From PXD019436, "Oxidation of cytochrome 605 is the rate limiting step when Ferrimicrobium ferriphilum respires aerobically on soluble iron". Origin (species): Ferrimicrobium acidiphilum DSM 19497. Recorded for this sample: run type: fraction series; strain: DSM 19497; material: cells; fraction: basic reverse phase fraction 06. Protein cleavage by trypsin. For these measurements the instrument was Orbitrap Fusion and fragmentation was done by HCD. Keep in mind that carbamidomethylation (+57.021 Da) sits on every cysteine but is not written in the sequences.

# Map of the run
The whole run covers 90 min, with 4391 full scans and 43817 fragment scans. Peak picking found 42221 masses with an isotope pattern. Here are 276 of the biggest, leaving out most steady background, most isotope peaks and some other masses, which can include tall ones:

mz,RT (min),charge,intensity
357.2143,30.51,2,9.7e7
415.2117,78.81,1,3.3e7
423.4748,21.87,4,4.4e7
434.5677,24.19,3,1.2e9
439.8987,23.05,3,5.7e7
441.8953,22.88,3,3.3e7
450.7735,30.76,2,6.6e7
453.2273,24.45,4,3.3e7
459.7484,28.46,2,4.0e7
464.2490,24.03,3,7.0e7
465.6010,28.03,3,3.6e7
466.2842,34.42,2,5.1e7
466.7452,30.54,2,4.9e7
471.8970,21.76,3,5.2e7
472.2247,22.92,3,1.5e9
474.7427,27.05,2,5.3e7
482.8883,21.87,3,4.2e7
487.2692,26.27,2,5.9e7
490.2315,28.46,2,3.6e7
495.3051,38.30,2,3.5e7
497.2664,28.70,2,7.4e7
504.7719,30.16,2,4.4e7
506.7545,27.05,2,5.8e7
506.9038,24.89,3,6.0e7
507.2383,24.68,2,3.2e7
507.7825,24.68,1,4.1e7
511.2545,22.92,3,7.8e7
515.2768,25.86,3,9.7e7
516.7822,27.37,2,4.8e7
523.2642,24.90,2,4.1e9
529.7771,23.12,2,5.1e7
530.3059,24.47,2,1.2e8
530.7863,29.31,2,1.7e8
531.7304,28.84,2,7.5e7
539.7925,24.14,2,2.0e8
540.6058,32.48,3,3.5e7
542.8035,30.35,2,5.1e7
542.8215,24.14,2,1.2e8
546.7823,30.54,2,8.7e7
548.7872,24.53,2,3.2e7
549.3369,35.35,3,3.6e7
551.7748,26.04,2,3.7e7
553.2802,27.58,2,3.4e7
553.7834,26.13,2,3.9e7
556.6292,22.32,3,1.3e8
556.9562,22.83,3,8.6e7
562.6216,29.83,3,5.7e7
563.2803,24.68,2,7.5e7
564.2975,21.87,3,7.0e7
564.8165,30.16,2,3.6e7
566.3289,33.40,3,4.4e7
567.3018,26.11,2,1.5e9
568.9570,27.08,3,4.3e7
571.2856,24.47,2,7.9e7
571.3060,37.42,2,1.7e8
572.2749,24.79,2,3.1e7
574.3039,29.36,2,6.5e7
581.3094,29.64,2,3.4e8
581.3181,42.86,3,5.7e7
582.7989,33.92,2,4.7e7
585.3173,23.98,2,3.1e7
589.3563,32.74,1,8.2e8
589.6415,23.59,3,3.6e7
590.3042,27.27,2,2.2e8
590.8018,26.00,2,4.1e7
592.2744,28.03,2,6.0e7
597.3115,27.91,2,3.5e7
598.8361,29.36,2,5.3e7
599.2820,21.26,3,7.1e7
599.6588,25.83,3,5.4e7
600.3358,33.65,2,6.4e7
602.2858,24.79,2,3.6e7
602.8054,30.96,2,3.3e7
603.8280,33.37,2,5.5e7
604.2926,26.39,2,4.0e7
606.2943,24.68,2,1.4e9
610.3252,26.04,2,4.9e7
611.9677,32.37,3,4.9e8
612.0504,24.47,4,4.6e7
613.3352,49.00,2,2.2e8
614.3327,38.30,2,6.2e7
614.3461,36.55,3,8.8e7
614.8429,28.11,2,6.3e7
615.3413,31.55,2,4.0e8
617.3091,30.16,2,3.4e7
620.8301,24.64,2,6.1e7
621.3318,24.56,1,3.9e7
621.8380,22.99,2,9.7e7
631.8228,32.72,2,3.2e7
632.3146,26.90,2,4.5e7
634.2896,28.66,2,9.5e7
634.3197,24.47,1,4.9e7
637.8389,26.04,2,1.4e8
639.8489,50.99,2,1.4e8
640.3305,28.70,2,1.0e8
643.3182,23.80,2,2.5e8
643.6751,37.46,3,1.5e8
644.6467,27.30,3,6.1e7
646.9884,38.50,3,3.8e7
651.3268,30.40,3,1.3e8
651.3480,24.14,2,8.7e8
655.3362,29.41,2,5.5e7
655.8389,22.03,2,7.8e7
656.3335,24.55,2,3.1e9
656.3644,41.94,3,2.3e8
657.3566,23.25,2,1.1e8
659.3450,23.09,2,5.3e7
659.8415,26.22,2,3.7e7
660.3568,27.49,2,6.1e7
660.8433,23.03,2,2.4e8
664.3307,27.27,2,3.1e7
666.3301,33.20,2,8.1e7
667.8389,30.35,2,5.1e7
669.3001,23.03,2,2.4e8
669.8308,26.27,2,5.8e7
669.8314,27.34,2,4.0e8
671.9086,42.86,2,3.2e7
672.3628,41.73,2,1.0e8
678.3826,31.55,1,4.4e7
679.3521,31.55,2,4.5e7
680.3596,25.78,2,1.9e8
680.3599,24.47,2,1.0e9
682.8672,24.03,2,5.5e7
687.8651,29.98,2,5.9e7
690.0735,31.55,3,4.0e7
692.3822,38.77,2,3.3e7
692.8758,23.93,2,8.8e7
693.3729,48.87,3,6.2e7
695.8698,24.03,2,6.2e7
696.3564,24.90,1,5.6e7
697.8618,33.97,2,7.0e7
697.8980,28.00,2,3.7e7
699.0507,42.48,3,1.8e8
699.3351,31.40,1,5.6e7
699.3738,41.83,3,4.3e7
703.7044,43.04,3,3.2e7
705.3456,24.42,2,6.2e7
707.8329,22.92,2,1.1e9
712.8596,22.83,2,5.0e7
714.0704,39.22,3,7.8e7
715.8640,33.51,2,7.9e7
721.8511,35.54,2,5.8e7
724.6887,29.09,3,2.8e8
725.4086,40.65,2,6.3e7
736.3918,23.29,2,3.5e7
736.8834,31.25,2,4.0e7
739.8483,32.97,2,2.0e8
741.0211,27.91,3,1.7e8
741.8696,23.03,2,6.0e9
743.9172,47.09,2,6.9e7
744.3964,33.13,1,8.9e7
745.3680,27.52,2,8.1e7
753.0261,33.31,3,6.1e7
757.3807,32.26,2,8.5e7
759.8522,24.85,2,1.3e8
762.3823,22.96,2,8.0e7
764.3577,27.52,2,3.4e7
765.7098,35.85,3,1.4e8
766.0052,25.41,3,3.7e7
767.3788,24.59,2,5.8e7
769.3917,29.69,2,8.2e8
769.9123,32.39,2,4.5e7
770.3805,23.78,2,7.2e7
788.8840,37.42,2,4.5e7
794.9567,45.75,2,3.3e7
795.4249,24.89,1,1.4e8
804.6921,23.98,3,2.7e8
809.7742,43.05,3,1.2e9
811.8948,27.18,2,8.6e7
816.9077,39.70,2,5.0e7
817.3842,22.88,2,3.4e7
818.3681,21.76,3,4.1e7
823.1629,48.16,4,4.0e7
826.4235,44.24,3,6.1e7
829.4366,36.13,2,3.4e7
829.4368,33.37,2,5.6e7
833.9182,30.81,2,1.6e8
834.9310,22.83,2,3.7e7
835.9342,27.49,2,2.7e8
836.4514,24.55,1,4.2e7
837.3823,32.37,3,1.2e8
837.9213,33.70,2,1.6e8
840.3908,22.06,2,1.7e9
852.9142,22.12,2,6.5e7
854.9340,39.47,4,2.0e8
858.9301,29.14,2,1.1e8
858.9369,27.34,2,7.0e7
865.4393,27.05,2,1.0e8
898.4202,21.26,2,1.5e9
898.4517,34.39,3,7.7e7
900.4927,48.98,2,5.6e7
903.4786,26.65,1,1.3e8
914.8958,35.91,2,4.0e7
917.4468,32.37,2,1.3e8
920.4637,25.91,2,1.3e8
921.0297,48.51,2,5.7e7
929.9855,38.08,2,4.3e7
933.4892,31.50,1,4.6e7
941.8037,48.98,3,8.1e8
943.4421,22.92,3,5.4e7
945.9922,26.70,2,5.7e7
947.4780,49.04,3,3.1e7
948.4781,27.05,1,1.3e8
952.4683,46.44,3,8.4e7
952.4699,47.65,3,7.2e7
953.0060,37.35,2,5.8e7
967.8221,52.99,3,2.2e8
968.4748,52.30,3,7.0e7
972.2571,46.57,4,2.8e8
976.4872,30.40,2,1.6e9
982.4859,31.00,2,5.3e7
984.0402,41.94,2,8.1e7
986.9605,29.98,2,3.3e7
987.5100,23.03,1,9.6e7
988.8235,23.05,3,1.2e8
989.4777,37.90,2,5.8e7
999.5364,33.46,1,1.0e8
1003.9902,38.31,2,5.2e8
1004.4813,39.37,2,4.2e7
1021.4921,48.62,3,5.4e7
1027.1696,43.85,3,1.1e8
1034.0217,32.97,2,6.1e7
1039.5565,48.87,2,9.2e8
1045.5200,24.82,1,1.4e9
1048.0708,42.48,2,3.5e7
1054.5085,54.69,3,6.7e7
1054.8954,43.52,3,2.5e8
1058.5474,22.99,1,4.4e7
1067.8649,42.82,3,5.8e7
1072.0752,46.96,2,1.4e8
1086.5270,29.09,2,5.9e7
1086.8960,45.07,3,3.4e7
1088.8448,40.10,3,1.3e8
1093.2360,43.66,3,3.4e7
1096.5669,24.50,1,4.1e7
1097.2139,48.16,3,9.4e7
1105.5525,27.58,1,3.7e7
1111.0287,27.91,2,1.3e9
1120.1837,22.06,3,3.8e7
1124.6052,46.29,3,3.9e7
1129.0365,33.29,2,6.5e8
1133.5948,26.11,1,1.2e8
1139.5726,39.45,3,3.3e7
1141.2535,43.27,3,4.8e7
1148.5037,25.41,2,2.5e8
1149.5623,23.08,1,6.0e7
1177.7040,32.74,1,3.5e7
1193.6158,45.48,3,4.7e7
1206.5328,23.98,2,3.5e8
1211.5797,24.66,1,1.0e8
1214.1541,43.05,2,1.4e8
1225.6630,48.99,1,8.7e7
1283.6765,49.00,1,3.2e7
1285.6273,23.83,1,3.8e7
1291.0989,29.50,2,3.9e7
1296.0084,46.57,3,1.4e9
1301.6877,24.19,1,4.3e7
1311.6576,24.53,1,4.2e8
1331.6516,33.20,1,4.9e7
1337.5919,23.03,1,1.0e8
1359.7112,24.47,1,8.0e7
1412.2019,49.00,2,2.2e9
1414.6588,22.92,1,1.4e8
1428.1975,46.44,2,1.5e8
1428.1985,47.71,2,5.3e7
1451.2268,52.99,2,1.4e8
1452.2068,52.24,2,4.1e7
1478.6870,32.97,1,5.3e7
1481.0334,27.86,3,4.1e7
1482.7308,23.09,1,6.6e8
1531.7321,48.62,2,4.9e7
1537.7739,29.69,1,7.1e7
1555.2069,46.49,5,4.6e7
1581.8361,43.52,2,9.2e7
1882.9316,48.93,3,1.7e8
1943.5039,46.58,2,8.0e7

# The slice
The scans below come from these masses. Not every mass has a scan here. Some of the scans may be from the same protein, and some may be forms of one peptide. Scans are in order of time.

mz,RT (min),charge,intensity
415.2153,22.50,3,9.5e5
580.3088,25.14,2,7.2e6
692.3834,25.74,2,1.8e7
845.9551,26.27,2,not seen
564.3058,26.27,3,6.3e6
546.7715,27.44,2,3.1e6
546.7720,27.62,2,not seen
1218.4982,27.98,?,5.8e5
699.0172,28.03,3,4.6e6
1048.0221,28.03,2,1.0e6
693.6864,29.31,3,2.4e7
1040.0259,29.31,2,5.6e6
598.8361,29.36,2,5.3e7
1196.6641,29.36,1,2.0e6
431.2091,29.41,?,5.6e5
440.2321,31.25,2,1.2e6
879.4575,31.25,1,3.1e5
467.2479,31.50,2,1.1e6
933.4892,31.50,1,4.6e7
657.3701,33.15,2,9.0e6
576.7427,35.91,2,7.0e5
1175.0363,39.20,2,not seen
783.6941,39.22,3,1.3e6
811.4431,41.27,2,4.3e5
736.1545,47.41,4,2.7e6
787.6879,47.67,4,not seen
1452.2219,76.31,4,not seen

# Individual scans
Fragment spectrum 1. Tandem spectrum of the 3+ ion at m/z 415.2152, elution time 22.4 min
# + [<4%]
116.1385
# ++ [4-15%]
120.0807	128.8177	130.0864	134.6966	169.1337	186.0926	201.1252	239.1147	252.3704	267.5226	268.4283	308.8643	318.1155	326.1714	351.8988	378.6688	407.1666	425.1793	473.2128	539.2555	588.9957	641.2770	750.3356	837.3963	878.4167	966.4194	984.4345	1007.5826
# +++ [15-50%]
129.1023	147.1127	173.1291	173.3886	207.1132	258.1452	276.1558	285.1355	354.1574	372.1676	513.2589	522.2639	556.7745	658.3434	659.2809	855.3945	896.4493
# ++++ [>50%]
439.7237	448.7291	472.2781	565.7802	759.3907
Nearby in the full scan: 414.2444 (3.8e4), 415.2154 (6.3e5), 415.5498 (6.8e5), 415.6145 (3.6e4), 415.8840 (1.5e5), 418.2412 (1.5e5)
Assigned peaks:
  147.1127 y1
  276.1558 y2
  472.2781 y4
  658.3434 y6
  759.3907 y7
  896.4493 y8
  448.7291 y8^2
  522.2639 y9^2
  565.7802 y10^2
  201.1252 b2
  129.1023 y1-18
  130.0864 y1-17
  258.1452 y2-18
  439.7237 y8-18^2
  513.2589 y9-18^2
  556.7745 y10-18^2
  173.1291 a2
  239.1147 HT internal
  285.1355 FH internal
  326.1714 Q[Deamidated]PV internal
  354.1574 SFH-18 internal
  372.1676 SFH internal
  425.1793 HTGQ[Deamidated] internal
  473.2128 SFHT internal
  120.0807 Imm-F
Suggested sequence: ISFHTGQ[Deamidated]PVEK [probable]
Source protein: ATP-dependent Clp protease proteolytic subunit (clpP1, A0A0D8FVW7)

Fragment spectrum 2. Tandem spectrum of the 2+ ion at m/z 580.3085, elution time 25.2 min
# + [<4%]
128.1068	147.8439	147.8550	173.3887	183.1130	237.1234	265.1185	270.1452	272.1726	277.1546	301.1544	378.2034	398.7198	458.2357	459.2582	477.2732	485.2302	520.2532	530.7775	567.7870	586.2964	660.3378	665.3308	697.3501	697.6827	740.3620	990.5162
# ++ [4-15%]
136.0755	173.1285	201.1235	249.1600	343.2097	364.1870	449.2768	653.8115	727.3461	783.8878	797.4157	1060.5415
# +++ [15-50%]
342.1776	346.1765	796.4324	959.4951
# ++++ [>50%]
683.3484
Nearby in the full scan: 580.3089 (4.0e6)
Assigned peaks:
  272.1726 y2
  343.2097 y3
  458.2357 y4
  586.2964 y5
  683.3484 y6
  342.1776 y6^2
  796.4324 y7
  398.7198 y7^2
  959.4951 y8
  1060.5415 y9
  530.7775 y9^2
  201.1235 b2
  364.1870 b3
  477.2732 b4
  665.3308 y6-18
  183.1130 b2-18
  346.1765 b3-18
  459.2582 b4-18
  173.1285 a2
  449.2768 a4
  237.1234 TY-28 internal
  249.1600 YL-28 internal
  265.1185 TY internal
  277.1546 YL internal
  378.2034 TYL internal
  136.0755 Imm-Y
Suggested sequence: VTYLPQDAPR [secure]
Source protein: Glucose-1-phosphate thymidylyltransferase (rmlA, A0A0D8FY68)

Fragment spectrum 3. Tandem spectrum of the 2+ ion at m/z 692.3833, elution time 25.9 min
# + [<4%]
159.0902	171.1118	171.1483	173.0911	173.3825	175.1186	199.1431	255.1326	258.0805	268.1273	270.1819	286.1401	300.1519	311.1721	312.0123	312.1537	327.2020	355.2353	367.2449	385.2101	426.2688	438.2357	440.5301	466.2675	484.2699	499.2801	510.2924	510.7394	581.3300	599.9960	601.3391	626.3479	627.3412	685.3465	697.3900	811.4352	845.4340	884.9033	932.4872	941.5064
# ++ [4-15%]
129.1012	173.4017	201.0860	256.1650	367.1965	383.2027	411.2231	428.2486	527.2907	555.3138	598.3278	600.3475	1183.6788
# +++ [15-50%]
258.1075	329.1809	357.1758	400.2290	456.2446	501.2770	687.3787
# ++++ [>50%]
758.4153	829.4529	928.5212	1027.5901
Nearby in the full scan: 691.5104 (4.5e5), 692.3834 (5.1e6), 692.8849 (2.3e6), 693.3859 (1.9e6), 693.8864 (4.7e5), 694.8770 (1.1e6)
Assigned peaks:
  175.1186 y1
  400.2290 y3
  501.2770 y4
  600.3475 y5
  687.3787 y6
  758.4153 y7
  829.4529 y8
  928.5212 y9
  1027.5901 y10
  1183.6788 y12
  201.0860 b2
  258.1075 b3
  357.1758 b4
  456.2446 b5
  555.3138 b6
  626.3479 b7
  697.3900 b8
  383.2027 y3-17
  811.4352 y8-18
  438.2357 b5-18
  173.0911 a2
  329.1809 a4
  428.2486 a5
  171.1118 VA internal
  171.1483 VV-28 internal
  199.1431 VV internal
  256.1650 GVV internal
  268.1273 EGV-18 internal
  270.1819 VVA internal
  286.1401 EGV internal
  355.2353 GVVV internal
  385.2101 EGVV internal
Suggested sequence: AEGVVVAASVTPQR [secure]
Source protein: Putative oxidoreductase (FEAC_05060, A0A0D8FWX2)

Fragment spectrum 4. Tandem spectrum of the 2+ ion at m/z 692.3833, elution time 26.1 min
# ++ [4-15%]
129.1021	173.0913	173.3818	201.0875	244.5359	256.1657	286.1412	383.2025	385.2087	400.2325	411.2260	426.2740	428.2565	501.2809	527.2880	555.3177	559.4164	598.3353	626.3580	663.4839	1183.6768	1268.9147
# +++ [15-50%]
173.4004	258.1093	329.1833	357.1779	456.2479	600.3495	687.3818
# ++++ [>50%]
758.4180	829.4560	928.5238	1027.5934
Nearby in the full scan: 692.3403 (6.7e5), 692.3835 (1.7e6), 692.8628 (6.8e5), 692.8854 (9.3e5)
Same precursor as scan 3 and at about the same time. Recurring here: that scan's y4, y5, y6, y7, y8, y9, y10 and y12.
Assigned peaks:
  400.2325 y3
  501.2809 y4
  600.3495 y5
  687.3818 y6
  758.4180 y7
  829.4560 y8
  928.5238 y9
  1027.5934 y10
  1183.6768 y12
  201.0875 b2
  258.1093 b3
  357.1779 b4
  456.2479 b5
  555.3177 b6
  626.3580 b7
  383.2025 y3-17
  173.0913 a2
  329.1833 a4
  256.1657 GVV internal
  286.1412 EGV internal
  385.2087 EGVV internal
Suggested sequence: AEGVVVAASVTPQR [secure]
Source protein: Putative oxidoreductase (FEAC_05060, A0A0D8FWX2)

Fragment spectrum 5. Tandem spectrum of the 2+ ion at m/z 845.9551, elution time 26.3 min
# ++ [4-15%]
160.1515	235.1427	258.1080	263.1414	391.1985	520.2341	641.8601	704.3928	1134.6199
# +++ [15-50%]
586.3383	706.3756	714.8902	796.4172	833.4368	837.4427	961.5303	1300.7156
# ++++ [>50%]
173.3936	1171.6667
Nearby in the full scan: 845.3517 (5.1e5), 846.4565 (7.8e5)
Assigned peaks:
  704.3928 y6
  833.4368 y7
  961.5303 y8
  1171.6667 y10
  586.3383 y10^2
  1300.7156 y11
  714.8902 y12^2
  796.4172 y13^2
  263.1414 b2
  391.1985 b3
  520.2341 b4
  641.8601 y11-18^2
  706.3756 y12-17^2
  235.1427 a2
  837.4427 p-17^2
  258.1080 QE internal
Suggested sequence: VYQEPIKESLVTER [secure]
Source protein: Putative oxidoreductase (FEAC_05060, A0A0D8FWX2)

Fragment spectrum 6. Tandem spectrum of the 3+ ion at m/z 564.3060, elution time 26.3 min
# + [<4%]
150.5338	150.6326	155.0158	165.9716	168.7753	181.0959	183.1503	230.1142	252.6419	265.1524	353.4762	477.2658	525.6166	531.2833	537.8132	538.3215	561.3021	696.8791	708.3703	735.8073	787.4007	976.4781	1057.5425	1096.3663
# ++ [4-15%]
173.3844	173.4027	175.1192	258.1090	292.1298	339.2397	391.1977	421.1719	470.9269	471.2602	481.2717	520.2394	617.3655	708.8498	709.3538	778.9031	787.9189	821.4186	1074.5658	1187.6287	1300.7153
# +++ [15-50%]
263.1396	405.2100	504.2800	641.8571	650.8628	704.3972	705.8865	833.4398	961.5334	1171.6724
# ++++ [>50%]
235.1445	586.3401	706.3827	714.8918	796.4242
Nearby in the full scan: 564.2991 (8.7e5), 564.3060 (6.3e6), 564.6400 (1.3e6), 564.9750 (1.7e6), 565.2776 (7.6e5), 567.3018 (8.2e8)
Same neutral mass as scan 5, in a different charge state and at about the same time. Recurring here: scan 5's y6, y7, y8, y10, y10^2, y11, y12^2 and y13^2.
Assigned peaks:
  175.1192 y1
  405.2100 y3
  504.2800 y4
  252.6419 y4^2
  617.3655 y5
  704.3972 y6
  833.4398 y7
  961.5334 y8
  481.2717 y8^2
  537.8132 y9^2
  1171.6724 y10
  586.3401 y10^2
  1300.7153 y11
  650.8628 y11^2
  714.8918 y12^2
  796.4242 y13^2
  531.2833 y13^3
  263.1396 b2
  391.1977 b3
  520.2394 b4
  1187.6287 b10
  641.8571 y11-18^2
  705.8865 y12-18^2
  706.3827 y12-17^2
  235.1445 a2
  230.1142 QE-28 internal
  258.1090 QE internal
  292.1298 YQ internal
  339.2397 PIK internal
  421.1719 YQE internal
Suggested sequence: VYQEPIKESLVTER [secure]
Source protein: Putative oxidoreductase (FEAC_05060, A0A0D8FWX2)

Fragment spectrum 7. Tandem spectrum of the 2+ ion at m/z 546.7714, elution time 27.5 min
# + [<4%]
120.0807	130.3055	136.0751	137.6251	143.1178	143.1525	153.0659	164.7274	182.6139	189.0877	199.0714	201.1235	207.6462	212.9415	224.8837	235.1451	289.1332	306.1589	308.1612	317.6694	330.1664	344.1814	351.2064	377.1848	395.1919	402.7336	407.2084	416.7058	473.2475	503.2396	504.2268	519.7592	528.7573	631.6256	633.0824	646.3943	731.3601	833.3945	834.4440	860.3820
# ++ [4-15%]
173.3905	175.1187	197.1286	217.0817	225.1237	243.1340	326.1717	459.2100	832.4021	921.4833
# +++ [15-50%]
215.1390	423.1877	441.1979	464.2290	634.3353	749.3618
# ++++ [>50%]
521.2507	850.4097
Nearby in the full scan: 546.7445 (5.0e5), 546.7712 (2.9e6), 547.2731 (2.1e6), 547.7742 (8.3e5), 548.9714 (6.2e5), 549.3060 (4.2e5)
Assigned peaks:
  175.1187 y1
  306.1589 y2
  407.2084 y3
  464.2290 y4
  521.2507 y5
  634.3353 y6
  317.6694 y6^2
  749.3618 y7
  850.4097 y8
  243.1340 b2
  344.1814 b3
  459.2100 b4
  289.1332 y2-17
  503.2396 y5-18
  504.2268 y5-17
  832.4021 y8-18
  416.7058 y8-18^2
  473.2475 y9-18^2
  225.1237 b2-18
  326.1717 b3-18
  441.1979 b4-18
  215.1390 a2
  189.0877 TD-28 internal
  199.0714 TD-18 internal
  217.0817 TD internal
  330.1664 LTD internal
Suggested sequence: ELTDLGGTMR [secure]
Source protein: CTP synthase (pyrG, A0A0D8FXI0)

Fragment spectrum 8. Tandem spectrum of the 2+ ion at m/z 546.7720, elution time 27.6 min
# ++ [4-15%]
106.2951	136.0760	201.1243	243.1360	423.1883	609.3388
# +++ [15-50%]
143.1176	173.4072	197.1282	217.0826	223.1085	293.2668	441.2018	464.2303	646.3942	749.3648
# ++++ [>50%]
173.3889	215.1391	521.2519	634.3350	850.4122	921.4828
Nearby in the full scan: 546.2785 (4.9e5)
Same precursor as scan 7 and at about the same time. Shared peaks include that scan's b2, y4, y5, y6, y7 and y8.
Assigned peaks:
  464.2303 y4
  521.2519 y5
  634.3350 y6
  749.3648 y7
  850.4122 y8
  243.1360 b2
  441.2018 b4-18
  215.1391 a2
  217.0826 TD internal
Suggested sequence: ELTDLGGTMR [secure]
Source protein: CTP synthase (pyrG, A0A0D8FXI0)

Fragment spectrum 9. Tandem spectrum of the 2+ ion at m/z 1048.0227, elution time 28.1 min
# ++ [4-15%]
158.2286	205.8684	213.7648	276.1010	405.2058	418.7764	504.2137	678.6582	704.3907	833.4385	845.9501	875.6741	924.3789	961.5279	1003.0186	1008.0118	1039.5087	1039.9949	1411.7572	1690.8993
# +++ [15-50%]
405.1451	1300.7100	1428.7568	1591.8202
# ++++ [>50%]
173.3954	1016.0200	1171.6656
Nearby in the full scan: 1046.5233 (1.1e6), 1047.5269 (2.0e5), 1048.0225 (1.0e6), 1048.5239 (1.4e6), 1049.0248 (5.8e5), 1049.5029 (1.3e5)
Compared with scan 6, this peptide measures about 404.13 Da heavier. Recurring here: that scan's y3, y6, y7, y8, y10 and y11. Shifted by that mass: that scan's b4 to 924.3789 (b7 here).
Assigned peaks:
  405.2058 y3
  704.3907 y6
  833.4385 y7
  961.5279 y8
  1171.6656 y10
  1300.7100 y11
  1428.7568 y12
  1591.8202 y13
  1690.8993 y14
  845.9501 y14^2
  276.1010 b2
  405.1451 b3
  504.2137 b4
  924.3789 b7
  1411.7572 y12-17
  1016.0200 p-64^2
  1039.5087 p-17^2
Suggested sequence: M[Oxidation]QEVYQEPIKESLVTER [secure]
Source protein: Putative oxidoreductase (FEAC_05060, A0A0D8FWX2)

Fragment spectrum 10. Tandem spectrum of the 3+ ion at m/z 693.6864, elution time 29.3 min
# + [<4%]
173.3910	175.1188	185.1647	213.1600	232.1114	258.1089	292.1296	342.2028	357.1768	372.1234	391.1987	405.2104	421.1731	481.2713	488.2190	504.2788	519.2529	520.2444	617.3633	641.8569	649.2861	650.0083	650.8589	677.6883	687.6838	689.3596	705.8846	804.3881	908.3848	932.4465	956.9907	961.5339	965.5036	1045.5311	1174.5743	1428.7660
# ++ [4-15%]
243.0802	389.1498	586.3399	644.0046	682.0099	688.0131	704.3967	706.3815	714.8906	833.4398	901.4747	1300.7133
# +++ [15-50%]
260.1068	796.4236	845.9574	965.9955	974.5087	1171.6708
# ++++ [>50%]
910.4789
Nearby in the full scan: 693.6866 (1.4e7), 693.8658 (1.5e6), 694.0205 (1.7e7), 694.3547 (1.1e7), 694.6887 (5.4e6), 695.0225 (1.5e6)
Relative to scan 9, this peptide measures about 15.99 Da lighter. Recurring here: scan 9's y3, y6, y7, y8, y10, y11, y12 and y14^2. Shifted by that mass: scan 9's b2 to 260.1068, b3 to 389.1498, b4 to 488.2190, b7 to 908.3848.
Assigned peaks:
  175.1188 y1
  405.2104 y3
  504.2788 y4
  617.3633 y5
  704.3967 y6
  833.4398 y7
  961.5339 y8
  481.2713 y8^2
  1171.6708 y10
  586.3399 y10^2
  1300.7133 y11
  650.8589 y11^2
  1428.7660 y12
  714.8906 y12^2
  796.4236 y13^2
  845.9574 y14^2
  910.4789 y15^2
  974.5087 y16^2
  650.0083 y16^3
  260.1068 b2
  389.1498 b3
  488.2190 b4
  908.3848 b7
  641.8569 y11-18^2
  705.8846 y12-18^2
  706.3815 y12-17^2
  901.4747 y15-18^2
  965.5036 y16-18^2
  965.9955 y16-17^2
  243.0802 b2-17
  372.1234 b3-17
  232.1114 a2
  687.6838 p-18^3
  688.0131 p-17^3
  185.1647 LV-28 internal
  213.1600 LV internal
  258.1089 QE internal
  292.1296 YQ internal
  357.1768 QEV internal
  391.1987 VYQ internal
  421.1731 YQE internal
  520.2444 QEVY internal
Suggested sequence: MQEVYQEPIKESLVTER [secure]
Source protein: Putative oxidoreductase (FEAC_05060, A0A0D8FWX2)

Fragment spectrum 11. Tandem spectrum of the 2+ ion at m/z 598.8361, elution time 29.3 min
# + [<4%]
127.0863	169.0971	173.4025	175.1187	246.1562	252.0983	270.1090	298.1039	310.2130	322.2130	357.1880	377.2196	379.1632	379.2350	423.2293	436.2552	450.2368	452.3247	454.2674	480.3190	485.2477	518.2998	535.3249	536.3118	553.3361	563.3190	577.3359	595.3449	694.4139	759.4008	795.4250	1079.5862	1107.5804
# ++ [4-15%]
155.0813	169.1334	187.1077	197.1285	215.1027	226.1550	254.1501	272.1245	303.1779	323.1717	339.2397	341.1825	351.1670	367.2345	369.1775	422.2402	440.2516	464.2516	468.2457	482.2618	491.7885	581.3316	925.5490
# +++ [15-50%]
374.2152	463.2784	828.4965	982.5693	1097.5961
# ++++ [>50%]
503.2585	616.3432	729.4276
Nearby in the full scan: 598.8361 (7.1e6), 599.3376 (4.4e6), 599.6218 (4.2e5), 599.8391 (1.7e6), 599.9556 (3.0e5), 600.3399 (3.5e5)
Assigned peaks:
  175.1187 y1
  246.1562 y2
  303.1779 y3
  374.2152 y4
  503.2585 y5
  616.3432 y6
  729.4276 y7
  828.4965 y8
  925.5490 y9
  463.2784 y9^2
  982.5693 y10
  491.7885 y10^2
  1097.5961 y11
  215.1027 b2
  272.1245 b3
  369.1775 b4
  468.2457 b5
  581.3316 b6
  694.4139 b7
  357.1880 y4-17
  485.2477 y5-18
  454.2674 y9-18^2
  1079.5862 y11-18
  351.1670 b4-18
  450.2368 b5-18
  563.3190 b6-18
  187.1077 a2
  341.1825 a4
  440.2516 a5
  553.3361 a6
  127.0863 GP-28 internal
  155.0813 GP internal
  169.1334 PV-28 internal
  197.1285 PV internal
  254.1501 GPV internal
  270.1090 DGP internal
  310.2130 PVL internal
  367.2345 GPVL internal
Suggested sequence: VDGPVLIEAGAR [secure]
Source protein: Glucose-1-phosphate thymidylyltransferase (rmlA, A0A0D8FY68)

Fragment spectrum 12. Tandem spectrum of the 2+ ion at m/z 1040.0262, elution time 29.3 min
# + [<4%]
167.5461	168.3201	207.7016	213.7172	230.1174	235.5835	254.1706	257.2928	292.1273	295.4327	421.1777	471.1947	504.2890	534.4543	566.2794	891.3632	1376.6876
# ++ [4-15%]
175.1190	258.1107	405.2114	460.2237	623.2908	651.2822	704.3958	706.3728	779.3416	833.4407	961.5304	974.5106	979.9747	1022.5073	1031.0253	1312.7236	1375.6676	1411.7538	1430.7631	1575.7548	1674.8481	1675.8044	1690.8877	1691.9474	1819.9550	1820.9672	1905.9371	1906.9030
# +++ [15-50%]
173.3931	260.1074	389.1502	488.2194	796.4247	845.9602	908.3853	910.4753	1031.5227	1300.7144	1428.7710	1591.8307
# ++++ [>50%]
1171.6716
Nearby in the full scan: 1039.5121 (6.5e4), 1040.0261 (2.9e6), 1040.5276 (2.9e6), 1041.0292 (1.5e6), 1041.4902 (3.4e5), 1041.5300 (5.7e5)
Same neutral mass as scan 10, at another charge and at about the same time. The peaks in common include that scan's y8, y10, y11, y12, y13^2, y14^2, y15^2 and y16^2.
Assigned peaks:
  175.1190 y1
  405.2114 y3
  704.3958 y6
  833.4407 y7
  961.5304 y8
  1171.6716 y10
  1300.7144 y11
  1428.7710 y12
  1591.8307 y13
  796.4247 y13^2
  1690.8877 y14
  845.9602 y14^2
  1819.9550 y15
  910.4753 y15^2
  974.5106 y16^2
  260.1074 b2
  389.1502 b3
  488.2194 b4
  651.2822 b5
  779.3416 b6
  908.3853 b7
  1375.6676 b11
  1674.8481 b14
  1411.7538 y12-17
  706.3728 y12-17^2
  471.1947 b4-17
  891.3632 b7-17
  460.2237 a4
  623.2908 a5
  1031.0253 p-18^2
  1031.5227 p-17^2
  258.1107 QE internal
  1820.9672 y15 iso1
Suggested sequence: MQEVYQEPIKESLVTER [secure]
Source protein: Putative oxidoreductase (FEAC_05060, A0A0D8FWX2)

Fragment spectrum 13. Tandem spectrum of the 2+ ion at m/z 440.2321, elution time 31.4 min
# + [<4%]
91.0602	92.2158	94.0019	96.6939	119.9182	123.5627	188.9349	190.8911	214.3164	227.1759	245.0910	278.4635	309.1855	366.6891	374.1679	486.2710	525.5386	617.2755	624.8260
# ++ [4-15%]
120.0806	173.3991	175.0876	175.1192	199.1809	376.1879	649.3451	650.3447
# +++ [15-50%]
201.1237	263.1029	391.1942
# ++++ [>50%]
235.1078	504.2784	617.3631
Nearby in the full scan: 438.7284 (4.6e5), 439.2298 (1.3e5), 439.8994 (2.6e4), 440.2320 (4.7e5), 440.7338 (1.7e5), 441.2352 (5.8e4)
Assigned peaks:
  175.1192 y1
  391.1942 y3
  504.2784 y4
  617.3631 y5
  309.1855 y5^2
  263.1029 b2
  376.1879 b3
  374.1679 y3-17
  486.2710 y4-18
  245.0910 b2-18
  235.1078 a2
  199.1809 LL-28 internal
  201.1237 LS internal
  227.1759 LL internal
  120.0806 Imm-F
Suggested sequence: DFLLSER [secure]
Source protein: indole-3-glycerol-phosphate synthase (trpC, A0A0D8FS28)

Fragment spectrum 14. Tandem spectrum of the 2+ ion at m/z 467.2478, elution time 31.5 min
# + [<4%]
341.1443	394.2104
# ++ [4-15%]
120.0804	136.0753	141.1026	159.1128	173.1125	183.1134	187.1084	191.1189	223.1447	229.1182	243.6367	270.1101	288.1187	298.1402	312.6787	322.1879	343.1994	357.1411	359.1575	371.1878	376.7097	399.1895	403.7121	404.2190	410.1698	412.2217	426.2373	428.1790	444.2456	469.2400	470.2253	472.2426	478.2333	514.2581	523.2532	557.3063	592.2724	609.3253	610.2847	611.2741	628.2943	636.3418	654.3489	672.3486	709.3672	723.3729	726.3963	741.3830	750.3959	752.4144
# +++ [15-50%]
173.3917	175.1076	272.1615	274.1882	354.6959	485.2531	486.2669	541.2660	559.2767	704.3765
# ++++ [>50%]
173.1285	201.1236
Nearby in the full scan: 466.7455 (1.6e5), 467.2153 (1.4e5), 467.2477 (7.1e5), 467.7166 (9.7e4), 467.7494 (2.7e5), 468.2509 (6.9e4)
Assigned peaks:
  175.1076 y2
  201.1236 b2
  272.1615 b3
  343.1994 b4
  444.2456 b5
  559.2767 b6
  672.3486 b7
  472.2426 y5-18
  183.1134 b2-18
  426.2373 b5-18
  541.2660 b6-18
  654.3489 b7-18
  741.3830 b8-18
  173.1285 a2
  159.1128 SV-28 internal
  187.1084 SV internal
  229.1182 DL internal
  270.1101 ATD-18 internal
  288.1187 ATD internal
  359.1575 AATD internal
Suggested sequence: SLAATDLSVG [probable]
Source protein: Uncharacterized protein (FEAC_08130, A0A0D8FWQ7)

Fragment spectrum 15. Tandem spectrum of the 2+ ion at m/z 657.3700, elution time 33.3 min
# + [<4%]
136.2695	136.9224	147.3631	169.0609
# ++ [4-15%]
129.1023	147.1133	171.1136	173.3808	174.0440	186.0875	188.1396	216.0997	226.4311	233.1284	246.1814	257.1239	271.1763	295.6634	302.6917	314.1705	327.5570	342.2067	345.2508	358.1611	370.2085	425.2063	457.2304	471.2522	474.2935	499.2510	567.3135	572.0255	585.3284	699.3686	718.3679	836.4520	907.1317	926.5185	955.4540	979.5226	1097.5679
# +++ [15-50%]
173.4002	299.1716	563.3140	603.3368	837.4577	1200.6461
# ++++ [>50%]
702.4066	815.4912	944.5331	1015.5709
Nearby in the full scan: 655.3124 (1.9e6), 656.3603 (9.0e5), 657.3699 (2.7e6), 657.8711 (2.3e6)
Assigned peaks:
  147.1133 y1
  246.1814 y2
  345.2508 y3
  474.2935 y4
  603.3368 y5
  702.4066 y6
  815.4912 y7
  944.5331 y8
  1015.5709 y9
  1200.6461 y11
  171.1136 b2
  299.1716 b3
  370.2085 b4
  499.2510 b5
  129.1023 y1-18
  585.3284 y5-18
  926.5185 y8-18
  563.3140 y10-18^2
  271.1763 a3
  186.0875 GQ internal
  257.1239 GQA internal
  314.1705 AEL internal
  358.1611 VEE internal
  457.2304 VEEV internal
Suggested sequence: LGQAELVEEVVK [secure]
Source protein: Shikimate kinase (aroK2, A0A0D8FVB8)

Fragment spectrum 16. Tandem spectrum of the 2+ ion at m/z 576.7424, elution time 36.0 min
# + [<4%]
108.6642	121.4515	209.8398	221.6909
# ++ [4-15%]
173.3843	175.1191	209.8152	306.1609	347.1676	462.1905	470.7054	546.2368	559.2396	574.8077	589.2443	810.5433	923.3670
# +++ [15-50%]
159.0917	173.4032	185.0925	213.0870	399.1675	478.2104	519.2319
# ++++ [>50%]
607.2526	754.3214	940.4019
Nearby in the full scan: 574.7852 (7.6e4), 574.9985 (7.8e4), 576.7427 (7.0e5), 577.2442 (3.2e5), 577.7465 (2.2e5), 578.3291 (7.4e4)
Assigned peaks:
  175.1191 y1
  347.1676 y3
  478.2104 y4
  607.2526 y5
  754.3214 y6
  940.4019 y7
  470.7054 y7^2
  519.2319 y8^2
  213.0870 b2
  399.1675 b3
  546.2368 b4
  589.2443 y5-18
  923.3670 y7-17
  462.1905 y7-17^2
  185.0925 a2
  159.0917 Imm-W
Suggested sequence: DPWFEMGDR [secure]
Source protein: Ribonuclease J 1 (rnjA, A0A0D8FVU2)

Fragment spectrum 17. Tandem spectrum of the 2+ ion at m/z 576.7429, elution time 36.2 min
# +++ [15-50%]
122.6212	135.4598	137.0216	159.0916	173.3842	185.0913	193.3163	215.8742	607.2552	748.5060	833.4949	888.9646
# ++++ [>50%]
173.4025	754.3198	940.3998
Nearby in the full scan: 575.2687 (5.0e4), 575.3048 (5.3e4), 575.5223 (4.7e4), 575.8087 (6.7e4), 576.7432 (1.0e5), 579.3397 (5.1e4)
Same precursor as scan 16 and at about the same time. Shared peaks include scan 16's y5, y6 and y7.
Assigned peaks:
  607.2552 y5
  754.3198 y6
  940.3998 y7
  185.0913 a2
  159.0916 Imm-W
Suggested sequence: DPWFEMGDR [probable]
Source protein: Ribonuclease J 1 (rnjA, A0A0D8FVU2)

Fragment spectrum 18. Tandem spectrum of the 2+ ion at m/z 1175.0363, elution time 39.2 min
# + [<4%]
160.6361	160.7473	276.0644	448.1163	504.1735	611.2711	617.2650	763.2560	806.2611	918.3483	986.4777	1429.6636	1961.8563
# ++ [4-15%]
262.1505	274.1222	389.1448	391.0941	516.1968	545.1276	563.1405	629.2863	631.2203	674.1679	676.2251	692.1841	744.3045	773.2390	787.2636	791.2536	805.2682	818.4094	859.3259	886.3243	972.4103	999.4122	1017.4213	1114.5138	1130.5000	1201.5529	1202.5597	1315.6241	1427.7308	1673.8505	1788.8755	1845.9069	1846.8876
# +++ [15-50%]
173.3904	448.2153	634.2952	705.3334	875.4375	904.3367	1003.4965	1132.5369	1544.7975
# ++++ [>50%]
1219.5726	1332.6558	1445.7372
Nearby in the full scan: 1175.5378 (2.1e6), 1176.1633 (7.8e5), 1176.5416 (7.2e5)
Assigned peaks:
  262.1505 y2
  448.2153 y4
  634.2952 y5
  705.3334 y6
  818.4094 y7
  875.4375 y8
  1003.4965 y9
  1132.5369 y10
  1219.5726 y11
  1332.6558 y12
  1445.7372 y13
  1544.7975 y14
  1673.8505 y15
  1788.8755 y16
  1845.9069 y17
  274.1222 b2
  389.1448 b3
  504.1735 b4
  676.2251 b6
  805.2682 b7
  904.3367 b8
  1017.4213 b9
  1130.5000 b10
  617.2650 y5-17
  986.4777 y9-17
  1201.5529 y11-18
  1315.6241 y12-17
  1427.7308 y13-18
  787.2636 b7-18
  886.3243 b8-18
  999.4122 b9-18
  276.0644 CD internal
  391.0941 CDD internal
  448.1163 CDDG internal
  1202.5597 y11-18 iso1
Suggested sequence: ICDDGDEVLLSEQGLAWGESR [secure]
Source protein: Ribonuclease J 1 (rnjA, A0A0D8FVU2)

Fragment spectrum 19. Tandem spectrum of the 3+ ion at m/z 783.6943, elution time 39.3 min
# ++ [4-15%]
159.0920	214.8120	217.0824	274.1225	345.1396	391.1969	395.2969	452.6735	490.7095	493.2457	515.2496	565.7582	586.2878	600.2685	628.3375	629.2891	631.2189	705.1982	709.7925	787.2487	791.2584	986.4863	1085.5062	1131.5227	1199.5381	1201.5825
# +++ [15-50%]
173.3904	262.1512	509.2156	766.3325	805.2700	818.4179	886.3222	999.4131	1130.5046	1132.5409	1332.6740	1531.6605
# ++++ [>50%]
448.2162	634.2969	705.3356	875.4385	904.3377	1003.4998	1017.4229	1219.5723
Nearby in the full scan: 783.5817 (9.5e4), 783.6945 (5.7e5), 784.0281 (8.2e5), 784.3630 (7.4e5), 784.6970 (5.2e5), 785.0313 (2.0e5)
Same neutral mass as scan 18, at another charge and at about the same time. Recurring here: that scan's y4, y5, y6, y7, y8, y9, y10 and y11.
Assigned peaks:
  262.1512 y2
  391.1969 y3
  448.2162 y4
  634.2969 y5
  705.3356 y6
  818.4179 y7
  875.4385 y8
  1003.4998 y9
  1132.5409 y10
  1219.5723 y11
  274.1225 b2
  805.2700 b7
  904.3377 b8
  1017.4229 b9
  1130.5046 b10
  1531.6605 b14
  493.2457 y9-18^2
  886.3222 b8-18
  999.4131 b9-18
  1199.5381 b11-18
  217.0824 SE internal
  345.1396 SEQ internal
  159.0920 Imm-W
Suggested sequence: ICDDGDEVLLSEQGLAWGESR [secure]
Source protein: Ribonuclease J 1 (rnjA, A0A0D8FVU2)

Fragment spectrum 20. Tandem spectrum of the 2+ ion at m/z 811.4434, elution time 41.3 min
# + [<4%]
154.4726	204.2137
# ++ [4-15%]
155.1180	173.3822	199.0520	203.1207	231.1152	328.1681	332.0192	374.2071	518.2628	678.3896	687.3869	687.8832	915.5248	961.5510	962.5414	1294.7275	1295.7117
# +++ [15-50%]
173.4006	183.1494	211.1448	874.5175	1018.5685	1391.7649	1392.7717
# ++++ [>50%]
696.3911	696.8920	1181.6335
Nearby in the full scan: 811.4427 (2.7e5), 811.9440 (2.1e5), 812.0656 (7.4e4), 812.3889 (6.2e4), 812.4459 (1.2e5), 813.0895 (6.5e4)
Assigned peaks:
  678.3896 y6
  874.5175 y8
  961.5510 y9
  1018.5685 y10
  1181.6335 y11
  1294.7275 y12
  1391.7649 y13
  696.3911 y13^2
  231.1152 b2
  328.1681 b3
  687.3869 y13-18^2
  687.8832 y13-17^2
  203.1207 a2
  183.1494 PI-28 internal
  211.1448 PI internal
  374.2071 PIY internal
  518.2628 PIYGS internal
  696.8920 y13^2 iso1
  1392.7717 y13 iso1
Suggested sequence: VMPIYGSPVTLAFAR [secure]
Source protein: Ribonuclease J 1 (rnjA, A0A0D8FVU2)

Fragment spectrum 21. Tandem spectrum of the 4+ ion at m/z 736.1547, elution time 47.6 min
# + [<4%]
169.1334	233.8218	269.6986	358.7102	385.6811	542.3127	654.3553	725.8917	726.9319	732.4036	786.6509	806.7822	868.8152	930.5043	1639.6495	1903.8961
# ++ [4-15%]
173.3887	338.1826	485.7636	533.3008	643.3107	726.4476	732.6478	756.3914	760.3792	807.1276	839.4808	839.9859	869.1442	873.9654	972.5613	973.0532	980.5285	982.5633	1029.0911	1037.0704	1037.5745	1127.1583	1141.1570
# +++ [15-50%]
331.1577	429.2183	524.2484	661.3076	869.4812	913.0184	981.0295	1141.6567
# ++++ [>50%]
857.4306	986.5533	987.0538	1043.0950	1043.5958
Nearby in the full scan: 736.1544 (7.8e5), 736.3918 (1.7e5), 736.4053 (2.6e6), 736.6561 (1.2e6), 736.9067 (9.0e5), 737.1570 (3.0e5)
Assigned peaks:
  338.1826 y2
  524.2484 y4
  661.3076 y5
  331.1577 y5^2
  760.3792 y6
  857.4306 y7
  429.2183 y7^2
  485.7636 y8^2
  980.5285 y16^2
  1037.0704 y17^2
  643.3107 b5
  756.3914 b6
  869.4812 b7
  982.5633 b8
  542.3127 b9^2
  839.4808 b14^2
  913.0184 b15^2
  986.5533 b16^2
  1043.0950 b17^2
  1141.1570 b19^2
  868.8152 b22^3
  533.3008 b9-18^2
  839.9859 b14^2 iso1
  981.0295 y16^2 iso1
  987.0538 b16^2 iso1
  1037.5745 y17^2 iso1
  1043.5958 b17^2 iso1
  1141.6567 b19^2 iso1
Suggested sequence: RDELELLITLVRPEFFIPVHGEYR [secure]
Source protein: Ribonuclease J 1 (rnjA, A0A0D8FVU2)

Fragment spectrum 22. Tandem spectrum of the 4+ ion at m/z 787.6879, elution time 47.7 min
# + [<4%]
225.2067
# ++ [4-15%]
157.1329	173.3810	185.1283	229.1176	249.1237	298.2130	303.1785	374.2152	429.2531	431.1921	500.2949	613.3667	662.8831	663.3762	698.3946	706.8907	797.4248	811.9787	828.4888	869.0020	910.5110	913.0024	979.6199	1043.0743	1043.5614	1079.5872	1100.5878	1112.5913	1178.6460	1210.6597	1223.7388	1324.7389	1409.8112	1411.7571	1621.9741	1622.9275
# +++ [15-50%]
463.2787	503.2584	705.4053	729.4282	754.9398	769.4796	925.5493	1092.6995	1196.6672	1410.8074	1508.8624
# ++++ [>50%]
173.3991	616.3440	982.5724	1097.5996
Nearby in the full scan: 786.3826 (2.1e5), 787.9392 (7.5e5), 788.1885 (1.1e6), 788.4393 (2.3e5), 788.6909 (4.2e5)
Compared with scan 11, the neutral mass is about 1951.06 Da heavier. The peaks in common include that scan's y5, y6, y7, y8, y9, y9^2, y10 and y11.
Assigned peaks:
  303.1785 y3
  374.2152 y4
  503.2584 y5
  616.3440 y6
  729.4282 y7
  828.4888 y8
  925.5493 y9
  463.2787 y9^2
  982.5724 y10
  1097.5996 y11
  1196.6672 y12
  1324.7389 y13
  1411.7571 y14
  185.1283 b2
  298.2130 b3
  429.2531 b4
  500.2949 b5
  769.4796 b7
  979.6199 b9
  1092.6995 b10
  1223.7388 b11
  1409.8112 b13
  705.4053 b13^2
  1508.8624 b14
  754.9398 b14^2
  869.0020 b16^2
  1079.5872 y11-18
  1178.6460 y12-18
  157.1329 a2
  229.1176 EV internal
  1410.8074 b13 iso1
Suggested sequence: IALMAIRPLIMGEVIDSQVDGPVLIEAGAR [secure]
Source protein: Glucose-1-phosphate thymidylyltransferase (rmlA, A0A0D8FY68)

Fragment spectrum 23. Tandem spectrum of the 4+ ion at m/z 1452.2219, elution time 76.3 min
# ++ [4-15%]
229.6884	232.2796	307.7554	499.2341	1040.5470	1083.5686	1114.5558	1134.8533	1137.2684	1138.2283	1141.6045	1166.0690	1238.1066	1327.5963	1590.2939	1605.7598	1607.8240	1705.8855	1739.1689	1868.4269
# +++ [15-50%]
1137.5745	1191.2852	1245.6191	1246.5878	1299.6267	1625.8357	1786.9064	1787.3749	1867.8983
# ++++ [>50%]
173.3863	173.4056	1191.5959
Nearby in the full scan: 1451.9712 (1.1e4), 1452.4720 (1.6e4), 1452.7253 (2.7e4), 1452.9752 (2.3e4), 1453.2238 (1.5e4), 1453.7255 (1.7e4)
Assigned peaks: none
Suggested sequence: no peptide assigned

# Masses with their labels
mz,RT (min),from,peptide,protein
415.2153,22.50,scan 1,ISFHTGQ[Deamidated]PVEK,clpP1
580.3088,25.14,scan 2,VTYLPQDAPR,rmlA
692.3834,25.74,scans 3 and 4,AEGVVVAASVTPQR,Putative oxidoreductase (A0A0D8FWX2)
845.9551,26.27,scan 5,VYQEPIKESLVTER,Putative oxidoreductase (A0A0D8FWX2)
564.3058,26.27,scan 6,VYQEPIKESLVTER,Putative oxidoreductase (A0A0D8FWX2)
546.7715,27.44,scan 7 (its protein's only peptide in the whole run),ELTDLGGTMR,pyrG (rests on one peptide)
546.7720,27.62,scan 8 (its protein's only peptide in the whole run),ELTDLGGTMR,pyrG (rests on one peptide)
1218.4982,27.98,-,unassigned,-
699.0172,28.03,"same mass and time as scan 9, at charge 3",M[Oxidation]QEVYQEPIKESLVTER,Putative oxidoreductase (A0A0D8FWX2)
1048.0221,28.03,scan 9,M[Oxidation]QEVYQEPIKESLVTER,Putative oxidoreductase (A0A0D8FWX2)
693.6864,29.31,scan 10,MQEVYQEPIKESLVTER,Putative oxidoreductase (A0A0D8FWX2)
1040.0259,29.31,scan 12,MQEVYQEPIKESLVTER,Putative oxidoreductase (A0A0D8FWX2)
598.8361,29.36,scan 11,VDGPVLIEAGAR,rmlA
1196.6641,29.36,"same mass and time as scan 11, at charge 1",VDGPVLIEAGAR,rmlA
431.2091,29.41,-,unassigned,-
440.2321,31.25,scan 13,DFLLSER,trpC
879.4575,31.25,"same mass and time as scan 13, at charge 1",DFLLSER,trpC
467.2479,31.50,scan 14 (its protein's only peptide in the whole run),SLAATDLSVG,Uncharacterized protein (A0A0D8FWQ7) (rests on one peptide)
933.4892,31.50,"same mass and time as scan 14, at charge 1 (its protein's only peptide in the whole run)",SLAATDLSVG,Uncharacterized protein (A0A0D8FWQ7) (rests on one peptide)
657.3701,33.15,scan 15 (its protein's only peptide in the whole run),LGQAELVEEVVK,aroK2 (rests on one peptide)
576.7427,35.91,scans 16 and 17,DPWFEMGDR,rnjA
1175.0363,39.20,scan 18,ICDDGDEVLLSEQGLAWGESR,rnjA
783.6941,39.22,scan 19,ICDDGDEVLLSEQGLAWGESR,rnjA
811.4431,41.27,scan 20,VMPIYGSPVTLAFAR,rnjA
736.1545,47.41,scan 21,RDELELLITLVRPEFFIPVHGEYR,rnjA
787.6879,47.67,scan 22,IALMAIRPLIMGEVIDSQVDGPVLIEAGAR,rmlA
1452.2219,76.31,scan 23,unassigned,-

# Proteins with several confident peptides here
- Scans 2, 11 and 22: 3 peptides of Glucose-1-phosphate thymidylyltransferase (rmlA, A0A0D8FY68). These scans cover residues 74-83 and 235-264 of its 355 residues.
- Scans 3, 4, 5, 6, 9, 10 and 12: 3 peptides of Putative oxidoreductase (FEAC_05060, A0A0D8FWX2). These scans cover residues 107-123 and 129-142 of its 387 residues.
- Scans 16, 17, 18, 19, 20 and 21: 4 peptides of Ribonuclease J 1 (rnjA, A0A0D8FVU2). These scans cover residues 93-107, 320-328, 375-398 and 419-439 of its 555 residues.